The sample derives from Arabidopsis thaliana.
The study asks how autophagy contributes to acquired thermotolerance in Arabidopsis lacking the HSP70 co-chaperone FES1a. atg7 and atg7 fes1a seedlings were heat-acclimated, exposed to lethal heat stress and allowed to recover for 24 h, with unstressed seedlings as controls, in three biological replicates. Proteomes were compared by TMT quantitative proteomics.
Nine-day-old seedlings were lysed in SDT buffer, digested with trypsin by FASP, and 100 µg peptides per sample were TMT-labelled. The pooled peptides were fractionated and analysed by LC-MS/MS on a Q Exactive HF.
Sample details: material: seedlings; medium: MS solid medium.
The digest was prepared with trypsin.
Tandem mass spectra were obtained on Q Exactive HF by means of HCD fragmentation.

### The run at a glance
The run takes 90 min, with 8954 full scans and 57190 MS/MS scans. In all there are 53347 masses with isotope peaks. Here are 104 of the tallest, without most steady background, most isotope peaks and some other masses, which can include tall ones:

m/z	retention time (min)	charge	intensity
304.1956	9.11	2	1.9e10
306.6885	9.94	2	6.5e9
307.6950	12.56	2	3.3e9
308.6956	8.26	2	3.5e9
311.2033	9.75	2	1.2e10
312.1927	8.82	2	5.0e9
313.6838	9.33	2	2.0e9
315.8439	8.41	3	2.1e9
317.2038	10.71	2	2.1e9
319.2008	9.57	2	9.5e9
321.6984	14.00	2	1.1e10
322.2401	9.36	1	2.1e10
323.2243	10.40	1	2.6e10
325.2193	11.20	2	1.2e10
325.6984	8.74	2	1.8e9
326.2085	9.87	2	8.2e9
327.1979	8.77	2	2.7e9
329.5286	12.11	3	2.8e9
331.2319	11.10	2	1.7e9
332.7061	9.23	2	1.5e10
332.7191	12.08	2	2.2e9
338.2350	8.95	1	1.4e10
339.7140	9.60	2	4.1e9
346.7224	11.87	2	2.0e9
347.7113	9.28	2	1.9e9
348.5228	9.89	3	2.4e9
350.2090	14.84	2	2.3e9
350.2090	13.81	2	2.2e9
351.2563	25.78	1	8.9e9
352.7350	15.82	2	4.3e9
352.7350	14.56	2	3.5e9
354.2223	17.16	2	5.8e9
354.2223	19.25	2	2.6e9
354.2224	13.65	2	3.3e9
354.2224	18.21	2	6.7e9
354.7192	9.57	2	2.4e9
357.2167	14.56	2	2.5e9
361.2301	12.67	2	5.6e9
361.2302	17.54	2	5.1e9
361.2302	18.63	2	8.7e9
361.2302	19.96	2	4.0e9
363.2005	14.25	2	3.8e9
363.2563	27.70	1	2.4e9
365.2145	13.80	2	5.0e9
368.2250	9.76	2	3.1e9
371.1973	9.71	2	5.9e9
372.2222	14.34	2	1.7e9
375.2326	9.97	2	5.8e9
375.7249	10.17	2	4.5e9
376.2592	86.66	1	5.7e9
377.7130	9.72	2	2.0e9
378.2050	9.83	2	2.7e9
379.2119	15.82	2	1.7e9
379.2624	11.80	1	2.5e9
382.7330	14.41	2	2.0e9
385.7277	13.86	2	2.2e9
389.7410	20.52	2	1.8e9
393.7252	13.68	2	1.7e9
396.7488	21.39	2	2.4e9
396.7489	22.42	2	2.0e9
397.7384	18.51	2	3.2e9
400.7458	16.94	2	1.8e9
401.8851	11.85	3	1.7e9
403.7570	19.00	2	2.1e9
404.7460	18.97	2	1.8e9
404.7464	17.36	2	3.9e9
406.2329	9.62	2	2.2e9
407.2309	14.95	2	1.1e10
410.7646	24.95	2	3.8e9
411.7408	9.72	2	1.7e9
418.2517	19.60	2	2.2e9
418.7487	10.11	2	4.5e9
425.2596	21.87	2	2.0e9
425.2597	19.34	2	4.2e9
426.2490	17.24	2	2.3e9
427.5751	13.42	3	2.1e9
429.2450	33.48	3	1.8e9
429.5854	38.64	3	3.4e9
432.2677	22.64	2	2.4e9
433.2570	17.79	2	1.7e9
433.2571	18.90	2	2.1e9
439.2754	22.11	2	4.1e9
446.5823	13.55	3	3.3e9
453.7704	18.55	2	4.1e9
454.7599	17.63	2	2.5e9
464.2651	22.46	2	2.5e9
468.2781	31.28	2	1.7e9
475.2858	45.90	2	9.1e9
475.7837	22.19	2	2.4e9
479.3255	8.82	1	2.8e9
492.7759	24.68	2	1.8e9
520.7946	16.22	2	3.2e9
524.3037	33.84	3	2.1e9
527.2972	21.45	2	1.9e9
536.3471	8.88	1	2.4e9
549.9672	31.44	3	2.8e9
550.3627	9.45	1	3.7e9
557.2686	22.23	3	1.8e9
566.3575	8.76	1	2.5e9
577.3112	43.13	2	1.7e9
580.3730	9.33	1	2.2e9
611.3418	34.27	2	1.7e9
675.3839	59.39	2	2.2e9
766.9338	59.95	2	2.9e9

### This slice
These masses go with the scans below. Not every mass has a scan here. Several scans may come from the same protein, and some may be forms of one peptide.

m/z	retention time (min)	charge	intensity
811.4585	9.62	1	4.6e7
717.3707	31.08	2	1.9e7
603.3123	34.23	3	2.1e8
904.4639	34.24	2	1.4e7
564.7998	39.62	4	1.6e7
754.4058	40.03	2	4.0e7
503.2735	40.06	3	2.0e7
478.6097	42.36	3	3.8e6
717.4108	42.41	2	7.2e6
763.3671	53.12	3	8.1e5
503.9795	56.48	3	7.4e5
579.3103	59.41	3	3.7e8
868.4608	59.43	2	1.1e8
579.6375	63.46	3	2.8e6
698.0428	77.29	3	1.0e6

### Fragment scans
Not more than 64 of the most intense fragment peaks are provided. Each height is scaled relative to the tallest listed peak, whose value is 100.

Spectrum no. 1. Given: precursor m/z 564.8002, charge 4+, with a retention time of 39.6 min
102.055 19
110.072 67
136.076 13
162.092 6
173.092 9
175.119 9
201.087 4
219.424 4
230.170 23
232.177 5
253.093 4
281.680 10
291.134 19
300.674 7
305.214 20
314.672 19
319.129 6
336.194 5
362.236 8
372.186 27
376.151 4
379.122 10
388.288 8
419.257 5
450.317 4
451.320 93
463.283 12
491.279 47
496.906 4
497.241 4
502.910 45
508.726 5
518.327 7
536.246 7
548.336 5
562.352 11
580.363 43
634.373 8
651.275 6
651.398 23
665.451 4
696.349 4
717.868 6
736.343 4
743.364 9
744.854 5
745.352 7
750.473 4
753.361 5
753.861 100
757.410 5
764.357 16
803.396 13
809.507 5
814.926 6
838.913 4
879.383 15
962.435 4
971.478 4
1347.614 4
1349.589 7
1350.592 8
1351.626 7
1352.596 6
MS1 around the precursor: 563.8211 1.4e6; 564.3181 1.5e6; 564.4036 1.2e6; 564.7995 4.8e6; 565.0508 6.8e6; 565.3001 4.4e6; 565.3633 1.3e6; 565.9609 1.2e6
Ion assignments: 451.320: y1 +K[TMTpro] | 580.363: y2 +E | 651.398: y3 +A | 750.473: y4 +V | 757.410: y10(2+) | 814.926: y11(2+) +D | 362.236: b1 +[TMTpro]-G | 491.279: b2 +E | 314.672: b3(2+) +H | 743.364: b4 +D | 372.186: b4(2+) | 971.478: b6 +ID | 696.349: b9(2+) +RTY | 753.861: b10(2+) +D | 502.910: b10(3+) | 803.396: b11(2+) +V | 838.913: b12(2+) +A | 562.352: y2-H2O | 281.680: y2-H2O(2+) | 634.373: y3-NH3 | 744.854: b10-H2O(2+) | 745.352: b10-NH3(2+) | 463.283: a2 | 173.092: int AE-CO | 201.087: int AE | 253.093: int HD | 536.246: int DRTY | 102.055: immonium E | 110.072: immonium H | 136.076: immonium Y | 305.214: tag ion
Best hit: [TMTpro]-GEHDIDRTYDVAEK[TMTpro] (secure, 99%)
Source protein: Fructose-bisphosphate aldolase 2, chloroplastic (FBA2, Q944G9)

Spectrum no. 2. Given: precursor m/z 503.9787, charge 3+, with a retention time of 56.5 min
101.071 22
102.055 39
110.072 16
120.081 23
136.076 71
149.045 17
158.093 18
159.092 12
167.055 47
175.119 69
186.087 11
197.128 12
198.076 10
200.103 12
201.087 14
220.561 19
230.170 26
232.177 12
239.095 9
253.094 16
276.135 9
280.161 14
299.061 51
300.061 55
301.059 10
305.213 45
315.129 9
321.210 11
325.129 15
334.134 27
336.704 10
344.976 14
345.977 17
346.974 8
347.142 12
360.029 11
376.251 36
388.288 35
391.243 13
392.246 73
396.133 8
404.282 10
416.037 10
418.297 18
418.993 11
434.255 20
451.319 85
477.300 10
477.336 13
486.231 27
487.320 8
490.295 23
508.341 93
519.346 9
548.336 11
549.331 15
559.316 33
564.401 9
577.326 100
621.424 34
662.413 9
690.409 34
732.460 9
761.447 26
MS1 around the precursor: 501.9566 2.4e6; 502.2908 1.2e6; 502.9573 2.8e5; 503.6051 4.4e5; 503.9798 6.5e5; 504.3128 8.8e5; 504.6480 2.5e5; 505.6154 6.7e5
Ion assignments: 451.319: y1 +K[TMTpro] | 508.341: y2 +G | 621.424: y3 +L | 376.251: b1 +[TMTpro]-A | 490.295: b2 +N | 577.326: b3 +S | 690.409: b4 +L | 761.447: b5 +A | 732.460: y4-NH3 | 559.316: b3-H2O | 549.331: a3 | 662.413: a4 | 101.071: immonium Q | 305.213: tag ion
Best hit: [TMTpro]-ANSLAQLGK[TMTpro] (secure, 99%)
Source protein: Fructose-bisphosphate aldolase 2, chloroplastic (FBA2, Q944G9) (or a close relative)

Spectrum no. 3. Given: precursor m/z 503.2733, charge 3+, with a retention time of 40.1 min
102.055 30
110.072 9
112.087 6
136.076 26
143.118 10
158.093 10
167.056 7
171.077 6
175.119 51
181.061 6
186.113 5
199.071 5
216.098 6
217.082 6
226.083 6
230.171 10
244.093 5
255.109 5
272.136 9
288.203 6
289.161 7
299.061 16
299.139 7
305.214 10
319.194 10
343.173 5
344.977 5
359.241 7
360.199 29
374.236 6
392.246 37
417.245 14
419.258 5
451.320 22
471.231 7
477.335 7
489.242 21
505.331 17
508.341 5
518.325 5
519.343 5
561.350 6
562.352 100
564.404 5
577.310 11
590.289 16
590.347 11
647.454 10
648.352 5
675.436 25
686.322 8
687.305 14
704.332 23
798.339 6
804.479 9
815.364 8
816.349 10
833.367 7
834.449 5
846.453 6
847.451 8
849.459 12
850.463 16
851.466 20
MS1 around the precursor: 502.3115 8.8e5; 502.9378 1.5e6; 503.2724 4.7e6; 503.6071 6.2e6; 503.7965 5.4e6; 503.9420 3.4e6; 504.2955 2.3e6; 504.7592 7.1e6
Ion assignments: 175.119: y1 +R | 289.161: y2 +N | 360.199: y3 +A | 489.242: y4 +E | 590.289: y5 +T | 704.332: y6 +N | 392.246: b1 +[TMTpro]-S | 505.331: b2 +I | 562.352: b3 +G | 675.436: b4 +L | 804.479: b5 +E | 158.093: y1-NH3 | 272.136: y2-NH3 | 343.173: y3-NH3 | 471.231: y4-H2O | 686.322: y6-H2O | 687.305: y6-NH3 | 815.364: y7-H2O | 816.349: y7-NH3 | 477.335: a2 | 216.098: int NT | 226.083: int EN-H2O | 244.093: int EN | 102.055: immonium E | 112.087: immonium R-NH3 | 305.214: tag ion
Best hit: [TMTpro]-SIGLENTEANR (secure, 99%)
Source protein: Fructose-bisphosphate aldolase 2, chloroplastic (FBA2, Q944G9) (or a close relative)

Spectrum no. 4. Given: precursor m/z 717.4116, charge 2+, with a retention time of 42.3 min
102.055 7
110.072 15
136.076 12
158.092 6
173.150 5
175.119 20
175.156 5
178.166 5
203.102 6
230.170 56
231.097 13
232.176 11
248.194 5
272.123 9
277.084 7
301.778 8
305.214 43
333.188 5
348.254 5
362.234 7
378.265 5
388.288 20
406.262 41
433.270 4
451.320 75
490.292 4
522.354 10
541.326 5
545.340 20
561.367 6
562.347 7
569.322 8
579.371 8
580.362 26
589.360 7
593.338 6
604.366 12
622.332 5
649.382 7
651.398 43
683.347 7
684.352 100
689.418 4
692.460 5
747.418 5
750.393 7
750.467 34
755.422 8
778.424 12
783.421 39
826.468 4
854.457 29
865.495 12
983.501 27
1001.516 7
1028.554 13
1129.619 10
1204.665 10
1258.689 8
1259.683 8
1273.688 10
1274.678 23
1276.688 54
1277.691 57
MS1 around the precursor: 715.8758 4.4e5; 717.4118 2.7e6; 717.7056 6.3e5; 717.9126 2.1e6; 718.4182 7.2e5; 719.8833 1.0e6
Relative to scan 1, the neutral mass is about 822.36 Da lighter. Recurring here: scan 1's y1, y2, y3 and y4.
Ion assignments: 451.320: y1 +K[TMTpro] | 580.362: y2 +E | 651.398: y3 +A | 750.467: y4 +V | 865.495: y5 +D | 1028.554: y6 +Y | 406.262: b1 +[TMTpro]-T | 569.322: b2 +Y | 684.352: b3 +D | 783.421: b4 +V | 854.457: b5 +A | 983.501: b6 +E | 562.347: y2-H2O | 378.265: a1 | 541.326: a2 | 755.422: a4 | 826.468: a5 | 102.055: immonium E | 136.076: immonium Y | 305.214: tag ion
Best hit: [TMTpro]-TYDVAEK[TMTpro] (secure, 99%)
Source protein: Fructose-bisphosphate aldolase 2, chloroplastic (FBA2, Q944G9) (or a close relative)

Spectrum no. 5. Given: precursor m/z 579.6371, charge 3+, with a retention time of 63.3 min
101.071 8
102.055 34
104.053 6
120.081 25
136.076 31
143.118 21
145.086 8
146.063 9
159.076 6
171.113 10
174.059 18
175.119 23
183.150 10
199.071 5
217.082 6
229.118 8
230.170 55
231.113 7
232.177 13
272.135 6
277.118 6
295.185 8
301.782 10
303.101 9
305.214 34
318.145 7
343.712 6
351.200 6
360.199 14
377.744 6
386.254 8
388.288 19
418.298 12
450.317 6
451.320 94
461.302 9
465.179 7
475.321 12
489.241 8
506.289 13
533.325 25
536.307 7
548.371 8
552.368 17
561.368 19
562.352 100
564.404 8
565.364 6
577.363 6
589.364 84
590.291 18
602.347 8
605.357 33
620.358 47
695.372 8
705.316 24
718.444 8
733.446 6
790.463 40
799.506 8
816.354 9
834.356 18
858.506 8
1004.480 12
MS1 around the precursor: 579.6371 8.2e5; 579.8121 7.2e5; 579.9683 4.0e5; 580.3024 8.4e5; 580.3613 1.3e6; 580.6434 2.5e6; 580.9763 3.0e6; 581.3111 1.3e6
Relative to scan 3, the neutral mass is about 229.09 Da heavier. Recurring here: scan 3's y1, y3, y4 and y5.
Ion assignments: 175.119: y1 +R | 145.086: y2(2+) +N | 360.199: y3 +A | 489.241: y4 +E | 590.291: y5 +T | 705.316: y6 +N[Deamidated] | 834.356: y7 +E | 418.298: b1 +[TMTpro]-L | 533.325: b2 +D | 620.358: b3 +S | 733.446: b4 +I | 790.463: b5 +G | 272.135: y2-NH3 | 816.354: y7-H2O | 602.347: b3-H2O | 102.055: immonium E | 305.214: tag ion
Best hit: [TMTpro]-LDSIGLEN[Deamidated]TEANR (secure, 99%)
Source protein: Fructose-bisphosphate aldolase 2, chloroplastic (FBA2, Q944G9)

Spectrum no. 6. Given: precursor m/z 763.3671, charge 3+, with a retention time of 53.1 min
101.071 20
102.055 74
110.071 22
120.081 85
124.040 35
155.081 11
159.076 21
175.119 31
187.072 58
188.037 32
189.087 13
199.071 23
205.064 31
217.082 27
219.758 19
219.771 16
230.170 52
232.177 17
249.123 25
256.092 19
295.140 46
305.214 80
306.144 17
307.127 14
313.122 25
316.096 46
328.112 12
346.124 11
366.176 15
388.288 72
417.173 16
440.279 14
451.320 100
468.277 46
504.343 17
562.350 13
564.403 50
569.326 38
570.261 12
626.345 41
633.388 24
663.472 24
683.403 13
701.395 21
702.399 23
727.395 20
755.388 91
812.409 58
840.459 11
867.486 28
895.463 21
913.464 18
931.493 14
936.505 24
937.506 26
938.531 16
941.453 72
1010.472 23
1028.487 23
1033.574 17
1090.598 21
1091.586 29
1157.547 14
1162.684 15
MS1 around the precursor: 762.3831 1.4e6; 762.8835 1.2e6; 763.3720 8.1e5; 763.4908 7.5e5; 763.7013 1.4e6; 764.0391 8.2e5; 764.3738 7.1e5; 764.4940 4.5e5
Ion assignments: 313.122: y2 +M[Oxidation]F | 931.493: y5 +K[TMTpro]EG | 468.277: b1 +[TMTpro]-Y | 569.326: b2 +T | 626.345: b3 +G | 755.388: b4 +E | 812.409: b5 +G | 941.453: b6 +E | 1028.487: b7 +S | 895.463: b11(2+) | 249.123: y2-CH4SO | 306.144: y3-CH4SO | 867.486: y5-CH4SO | 938.531: y6-CH4SO | 1010.472: b7-H2O | 440.279: a1 | 727.395: a4 | 913.464: a6 | 328.112: int ESE-H2O | 346.124: int ESE | 633.388: int EAK[TMTpro] | 102.055: immonium E | 120.081: immonium F | 305.214: tag ion
Best hit: [TMTpro]-YTGEGESEEAK[TMTpro]EGM[Oxidation]F (secure, 99%)
Source protein: Fructose-bisphosphate aldolase 2, chloroplastic (FBA2, Q944G9) (or a close relative)

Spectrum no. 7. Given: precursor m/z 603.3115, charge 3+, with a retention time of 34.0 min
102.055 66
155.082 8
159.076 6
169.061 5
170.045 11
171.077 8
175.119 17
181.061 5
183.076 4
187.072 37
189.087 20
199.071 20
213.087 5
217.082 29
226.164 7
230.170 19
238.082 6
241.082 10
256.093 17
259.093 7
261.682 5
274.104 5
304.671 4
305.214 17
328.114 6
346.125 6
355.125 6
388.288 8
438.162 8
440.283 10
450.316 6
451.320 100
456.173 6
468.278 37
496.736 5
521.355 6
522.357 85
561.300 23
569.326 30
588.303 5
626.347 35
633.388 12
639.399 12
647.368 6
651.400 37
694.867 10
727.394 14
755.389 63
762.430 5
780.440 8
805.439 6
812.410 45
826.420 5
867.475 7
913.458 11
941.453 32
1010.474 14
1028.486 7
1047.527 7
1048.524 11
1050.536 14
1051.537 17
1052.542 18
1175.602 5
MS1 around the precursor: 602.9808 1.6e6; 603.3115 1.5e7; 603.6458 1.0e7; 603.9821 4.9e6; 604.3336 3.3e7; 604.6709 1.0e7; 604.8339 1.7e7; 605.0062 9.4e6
Compared with scan 6, this peptide measures about 480.17 Da lighter. The peaks in common include that scan's b1, b2, b3, b4, b5, b6 and b7. Moved by the same mass: scan 6's y5 to 451.320 (y1 here).
Ion assignments: 451.320: y1 +K[TMTpro] | 226.164: y1(2+) | 522.357: y2 +A | 261.682: y2(2+) | 651.400: y3 +E | 780.440: y4 +E | 867.475: y5 +S | 468.278: b1 +[TMTpro]-Y | 569.326: b2 +T | 626.347: b3 +G | 755.389: b4 +E | 812.410: b5 +G | 941.453: b6 +E | 1028.486: b7 +S | 633.388: y3-H2O | 762.430: y4-H2O | 1010.474: b7-H2O | 440.283: a1 | 727.394: a4 | 913.458: a6 | 159.076: int TG | 169.061: int GE-H2O | 187.072: int GE | 189.087: int ES-CO | 199.071: int ES-H2O | 217.082: int ES | 241.082: int EE-H2O | 256.093: int GES-H2O | 259.093: int EE | 274.104: int GES | 328.114: int ESE-H2O | 346.125: int ESE | 102.055: immonium E | 305.214: tag ion
Best hit: [TMTpro]-YTGEGESEEAK[TMTpro] (secure, 99%)
Source protein: Fructose-bisphosphate aldolase 2, chloroplastic (FBA2, Q944G9) (or a close relative)

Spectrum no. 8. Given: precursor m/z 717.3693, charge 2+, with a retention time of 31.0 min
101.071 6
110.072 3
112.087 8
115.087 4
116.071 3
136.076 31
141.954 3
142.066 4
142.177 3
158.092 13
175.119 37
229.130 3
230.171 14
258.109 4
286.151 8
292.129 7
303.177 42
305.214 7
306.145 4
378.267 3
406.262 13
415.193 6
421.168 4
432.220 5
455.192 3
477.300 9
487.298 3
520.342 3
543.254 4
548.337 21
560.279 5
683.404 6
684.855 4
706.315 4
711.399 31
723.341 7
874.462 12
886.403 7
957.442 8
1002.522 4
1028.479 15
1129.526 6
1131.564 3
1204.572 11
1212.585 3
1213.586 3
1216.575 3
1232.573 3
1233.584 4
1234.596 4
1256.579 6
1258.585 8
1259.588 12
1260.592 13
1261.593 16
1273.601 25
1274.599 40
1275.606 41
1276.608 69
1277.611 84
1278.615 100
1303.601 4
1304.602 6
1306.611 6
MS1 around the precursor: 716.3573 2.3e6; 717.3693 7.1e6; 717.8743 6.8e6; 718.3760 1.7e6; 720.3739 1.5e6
Ion assignments: 175.119: y1 +R | 303.177: y3 +GA | 432.220: y4 +Q[Deamidated] | 560.279: y5 +Q | 723.341: y6 +Y | 886.403: y7 +Y | 957.442: y8 +A | 1028.479: y9 +A | 406.262: b1 +[TMTpro]-T | 477.300: b2 +A | 548.337: b3 +A | 711.399: b4 +Y | 874.462: b5 +Y | 1002.522: b6 +Q | 1131.564: b7 +Q[Deamidated] | 158.092: y1-NH3 | 229.130: y2-NH3 | 286.151: y3-NH3 | 415.193: y4-NH3 | 543.254: y5-NH3 | 706.315: y6-NH3 | 378.267: a1 | 520.342: a3 | 683.404: a4 | 258.109: int Q[Deamidated]GA | 306.145: int AAY | 455.192: int YYQ | 101.071: immonium Q | 112.087: immonium R-NH3 | 136.076: immonium Y | 305.214: tag ion
Best hit: [TMTpro]-TAAYYQQ[Deamidated]GAR (secure, 99%)
Source protein: Fructose-bisphosphate aldolase 2, chloroplastic (FBA2, Q944G9) (or a close relative)

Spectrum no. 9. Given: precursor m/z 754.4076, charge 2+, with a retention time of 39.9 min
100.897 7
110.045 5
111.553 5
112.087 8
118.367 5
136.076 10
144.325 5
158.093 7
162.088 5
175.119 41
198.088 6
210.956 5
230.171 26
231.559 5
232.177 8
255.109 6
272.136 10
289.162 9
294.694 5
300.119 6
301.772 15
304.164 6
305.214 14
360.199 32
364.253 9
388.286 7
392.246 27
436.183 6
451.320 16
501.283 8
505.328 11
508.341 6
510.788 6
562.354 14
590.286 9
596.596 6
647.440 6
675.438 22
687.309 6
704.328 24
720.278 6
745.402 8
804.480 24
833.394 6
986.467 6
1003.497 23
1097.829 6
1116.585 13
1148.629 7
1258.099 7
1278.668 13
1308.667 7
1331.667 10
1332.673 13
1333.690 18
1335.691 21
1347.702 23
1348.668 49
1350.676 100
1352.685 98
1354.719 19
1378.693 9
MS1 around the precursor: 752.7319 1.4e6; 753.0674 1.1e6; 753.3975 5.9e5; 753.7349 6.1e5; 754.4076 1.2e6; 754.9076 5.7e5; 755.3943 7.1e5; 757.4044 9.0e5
Same neutral mass as scan 3, in a different charge state and at about the same time. Shared peaks include that scan's b3, b4, b5, y1, y2, y3, y5 and y6.
Ion assignments: 175.119: y1 +R | 289.162: y2 +N | 360.199: y3 +A | 590.286: y5 +TE | 704.328: y6 +N | 392.246: b1 +[TMTpro]-S | 505.328: b2 +I | 562.354: b3 +G | 675.438: b4 +L | 804.480: b5 +E | 1148.629: b8 +NTE | 1333.690: b10 +AN | 158.093: y1-NH3 | 272.136: y2-NH3 | 687.309: y6-NH3 | 986.467: y9-NH3 | 364.253: a1 | 647.440: a4 | 745.402: prec-H2O(2+) | 112.087: immonium R-NH3 | 305.214: tag ion
Best hit: [TMTpro]-SIGLENTEANR (secure, 99%)
Source protein: Fructose-bisphosphate aldolase 2, chloroplastic (FBA2, Q944G9) (or a close relative)

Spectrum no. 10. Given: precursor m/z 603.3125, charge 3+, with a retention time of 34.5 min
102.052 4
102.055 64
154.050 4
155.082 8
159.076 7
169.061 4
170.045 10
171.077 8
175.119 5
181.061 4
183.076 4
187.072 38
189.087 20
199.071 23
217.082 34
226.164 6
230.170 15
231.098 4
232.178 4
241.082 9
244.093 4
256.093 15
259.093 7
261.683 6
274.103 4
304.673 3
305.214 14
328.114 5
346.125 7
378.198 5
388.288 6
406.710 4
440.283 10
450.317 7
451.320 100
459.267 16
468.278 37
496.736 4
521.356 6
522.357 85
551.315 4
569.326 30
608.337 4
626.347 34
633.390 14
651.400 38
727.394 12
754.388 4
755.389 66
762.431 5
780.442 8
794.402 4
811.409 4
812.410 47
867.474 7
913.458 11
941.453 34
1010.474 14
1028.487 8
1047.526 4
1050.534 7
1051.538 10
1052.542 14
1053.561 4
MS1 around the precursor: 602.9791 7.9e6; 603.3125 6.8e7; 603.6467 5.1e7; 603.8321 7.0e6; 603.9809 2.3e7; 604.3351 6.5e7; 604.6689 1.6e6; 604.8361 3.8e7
Same precursor as scan 7. The peaks in common include scan 7's b7, y1, y1(2+), y2, y2(2+), y3, y4 and y5.
Ion assignments: 451.320: y1 +K[TMTpro] | 226.164: y1(2+) | 522.357: y2 +A | 261.683: y2(2+) | 651.400: y3 +E | 780.442: y4 +E | 867.474: y5 +S | 468.278: b1 +[TMTpro]-Y | 569.326: b2 +T | 626.347: b3 +G | 755.389: b4 +E | 812.410: b5 +G | 941.453: b6 +E | 1028.487: b7 +S | 633.390: y3-H2O | 762.431: y4-H2O | 551.315: b2-H2O | 608.337: b3-H2O | 794.402: b5-H2O | 1010.474: b7-H2O | 440.283: a1 | 727.394: a4 | 913.458: a6 | 159.076: int TG | 169.061: int GE-H2O | 187.072: int GE | 189.087: int ES-CO | 199.071: int ES-H2O | 217.082: int ES | 231.098: int EE-CO | 241.082: int EE-H2O | 244.093: int GEG | 256.093: int GES-H2O | 259.093: int EE | 274.103: int GES | 328.114: int ESE-H2O | 346.125: int ESE | 102.055: immonium E | 305.214: tag ion
Best hit: [TMTpro]-YTGEGESEEAK[TMTpro] (secure, 99%)
Source protein: Fructose-bisphosphate aldolase 2, chloroplastic (FBA2, Q944G9) (or a close relative)

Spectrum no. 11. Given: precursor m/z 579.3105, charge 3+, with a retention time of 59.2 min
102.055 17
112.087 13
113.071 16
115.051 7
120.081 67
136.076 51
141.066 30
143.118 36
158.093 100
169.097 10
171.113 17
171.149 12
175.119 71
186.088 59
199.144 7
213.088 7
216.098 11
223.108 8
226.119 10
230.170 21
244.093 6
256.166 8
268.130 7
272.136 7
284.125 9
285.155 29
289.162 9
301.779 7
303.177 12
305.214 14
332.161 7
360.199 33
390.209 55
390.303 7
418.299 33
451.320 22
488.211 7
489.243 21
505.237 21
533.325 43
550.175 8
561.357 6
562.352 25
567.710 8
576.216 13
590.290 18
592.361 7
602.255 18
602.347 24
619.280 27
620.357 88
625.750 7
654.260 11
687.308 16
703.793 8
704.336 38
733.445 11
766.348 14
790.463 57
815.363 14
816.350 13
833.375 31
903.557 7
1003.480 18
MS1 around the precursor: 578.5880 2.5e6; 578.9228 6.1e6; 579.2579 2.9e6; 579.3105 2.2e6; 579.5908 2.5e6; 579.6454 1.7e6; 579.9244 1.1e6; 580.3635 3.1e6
Relative to scan 5, this peptide measures about 0.98 Da lighter. Shared peaks include scan 5's b2, b3, b4, b5, y1, y3, y4 and y5. Shifted by that mass: scan 5's y6 to 704.336, y7 to 833.375.
Ion assignments: 175.119: y1 +R | 289.162: y2 +N | 360.199: y3 +A | 489.243: y4 +E | 590.290: y5 +T | 704.336: y6 +N | 833.375: y7 +E | 1003.480: y9 +GL | 418.299: b1 +[TMTpro]-L | 533.325: b2 +D | 620.357: b3 +S | 733.445: b4 +I | 790.463: b5 +G | 158.093: y1-NH3 | 272.136: y2-NH3 | 687.308: y6-NH3 | 815.363: y7-H2O | 816.350: y7-NH3 | 602.347: b3-H2O | 390.303: a1 | 592.361: a3 | 143.118: int IG-CO | 171.113: int IG | 186.088: int AN | 216.098: int NT | 244.093: int EN | 102.055: immonium E | 112.087: immonium R-NH3 | 305.214: tag ion
Best hit: [TMTpro]-LDSIGLENTEANR (secure, 99%)
Source protein: Fructose-bisphosphate aldolase 2, chloroplastic (FBA2, Q944G9)

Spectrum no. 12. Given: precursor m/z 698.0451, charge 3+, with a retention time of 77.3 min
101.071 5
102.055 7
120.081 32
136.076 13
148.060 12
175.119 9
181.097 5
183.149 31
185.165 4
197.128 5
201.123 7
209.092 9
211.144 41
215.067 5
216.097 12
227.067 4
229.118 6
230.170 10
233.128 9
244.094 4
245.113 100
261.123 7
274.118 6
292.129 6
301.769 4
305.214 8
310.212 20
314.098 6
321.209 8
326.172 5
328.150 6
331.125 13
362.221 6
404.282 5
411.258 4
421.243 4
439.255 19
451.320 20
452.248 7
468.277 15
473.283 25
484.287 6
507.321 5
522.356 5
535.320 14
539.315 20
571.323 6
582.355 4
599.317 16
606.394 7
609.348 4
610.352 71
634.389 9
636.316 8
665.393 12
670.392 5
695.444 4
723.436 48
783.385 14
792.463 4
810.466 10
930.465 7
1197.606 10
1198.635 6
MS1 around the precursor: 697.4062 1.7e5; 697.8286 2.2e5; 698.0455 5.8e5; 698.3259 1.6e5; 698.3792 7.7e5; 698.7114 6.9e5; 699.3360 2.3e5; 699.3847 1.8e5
Ion assignments: 148.060: y1 +E | 245.113: y2 +P | 468.277: b1 +[TMTpro]-Y | 539.315: b2 +A | 610.352: b3 +A | 723.436: b4 +I | 810.466: b5 +S | 1197.606: b9 | 792.463: b5-H2O | 582.355: a3 | 695.444: a4 | 310.212: int LVP | 326.172: int VEP | 331.125: int SQD | 439.255: int PIVE | 101.071: immonium Q | 102.055: immonium E | 136.076: immonium Y | 305.214: tag ion
Best hit: [TMTpro]-YAAISQDSGLVPIVEPE (secure, 99%)
Source protein: Fructose-bisphosphate aldolase 2, chloroplastic (FBA2, Q944G9) (or a close relative)

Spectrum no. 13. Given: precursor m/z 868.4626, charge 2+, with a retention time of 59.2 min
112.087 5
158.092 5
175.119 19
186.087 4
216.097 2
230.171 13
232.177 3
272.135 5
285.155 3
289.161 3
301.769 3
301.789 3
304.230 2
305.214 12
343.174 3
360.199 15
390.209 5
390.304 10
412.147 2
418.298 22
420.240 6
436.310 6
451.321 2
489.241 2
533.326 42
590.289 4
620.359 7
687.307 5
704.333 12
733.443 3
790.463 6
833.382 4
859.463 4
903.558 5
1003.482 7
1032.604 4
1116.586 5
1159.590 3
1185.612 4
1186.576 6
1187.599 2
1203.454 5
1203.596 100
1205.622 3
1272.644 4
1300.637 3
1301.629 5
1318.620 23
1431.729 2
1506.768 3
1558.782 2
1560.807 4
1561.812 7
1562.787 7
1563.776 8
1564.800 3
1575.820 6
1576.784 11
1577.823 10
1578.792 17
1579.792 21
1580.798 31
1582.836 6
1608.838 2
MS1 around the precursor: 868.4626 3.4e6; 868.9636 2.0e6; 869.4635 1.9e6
The same neutral mass as scan 11, in a different charge state and at about the same time. Shared peaks include scan 11's y1, y2, y3, y4, y5, y6, y7 and y9.
Ion assignments: 175.119: y1 +R | 289.161: y2 +N | 360.199: y3 +A | 489.241: y4 +E | 590.289: y5 +T | 704.333: y6 +N | 833.382: y7 +E | 1003.482: y9 +GL | 1203.596: y11 +SI | 1318.620: y12 +D | 418.298: b1 +[TMTpro]-L | 533.326: b2 +D | 620.359: b3 +S | 733.443: b4 +I | 790.463: b5 +G | 903.558: b6 +L | 1561.812: b12 | 158.092: y1-NH3 | 272.135: y2-NH3 | 343.174: y3-NH3 | 687.307: y6-NH3 | 1186.576: y11-NH3 | 390.304: a1 | 859.463: prec-H2O(2+) | 186.087: int AN | 216.097: int NT | 112.087: immonium R-NH3 | 305.214: tag ion
Best hit: [TMTpro]-LDSIGLENTEANR (secure, 99%)
Source protein: Fructose-bisphosphate aldolase 2, chloroplastic (FBA2, Q944G9)

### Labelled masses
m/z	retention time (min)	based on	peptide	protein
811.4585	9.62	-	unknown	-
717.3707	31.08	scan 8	[TMTpro]-TAAYYQQ[Deamidated]GAR	FBA2 (or a close relative)
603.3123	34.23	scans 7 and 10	[TMTpro]-YTGEGESEEAK[TMTpro]	FBA2 (or a close relative)
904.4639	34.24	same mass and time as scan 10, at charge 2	[TMTpro]-YTGEGESEEAK[TMTpro]	FBA2 (or a close relative)
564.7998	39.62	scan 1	[TMTpro]-GEHDIDRTYDVAEK[TMTpro]	FBA2
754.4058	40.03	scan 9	[TMTpro]-SIGLENTEANR	FBA2 (or a close relative)
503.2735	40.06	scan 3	[TMTpro]-SIGLENTEANR	FBA2 (or a close relative)
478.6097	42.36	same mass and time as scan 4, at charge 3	[TMTpro]-TYDVAEK[TMTpro]	FBA2 (or a close relative)
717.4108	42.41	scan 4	[TMTpro]-TYDVAEK[TMTpro]	FBA2 (or a close relative)
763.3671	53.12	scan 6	[TMTpro]-YTGEGESEEAK[TMTpro]EGM[Oxidation]F	FBA2 (or a close relative)
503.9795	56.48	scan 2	[TMTpro]-ANSLAQLGK[TMTpro]	FBA2 (or a close relative)
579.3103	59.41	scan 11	[TMTpro]-LDSIGLENTEANR	FBA2
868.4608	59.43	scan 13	[TMTpro]-LDSIGLENTEANR	FBA2
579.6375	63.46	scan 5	[TMTpro]-LDSIGLEN[Deamidated]TEANR	FBA2
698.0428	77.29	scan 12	[TMTpro]-YAAISQDSGLVPIVEPE	FBA2 (or a close relative)

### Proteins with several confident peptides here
- Scans 1, 2, 3, 4, 5, 6, 7, 8, 9, 10, 11, 12 and 13: 9 peptides of Fructose-bisphosphate aldolase 2, chloroplastic (FBA2, Q944G9). These scans cover residues 83-95, 173-182, 211-227, 232-245 and 369-392 of its 398 residues. 7 of the peptides could also come from a close relative.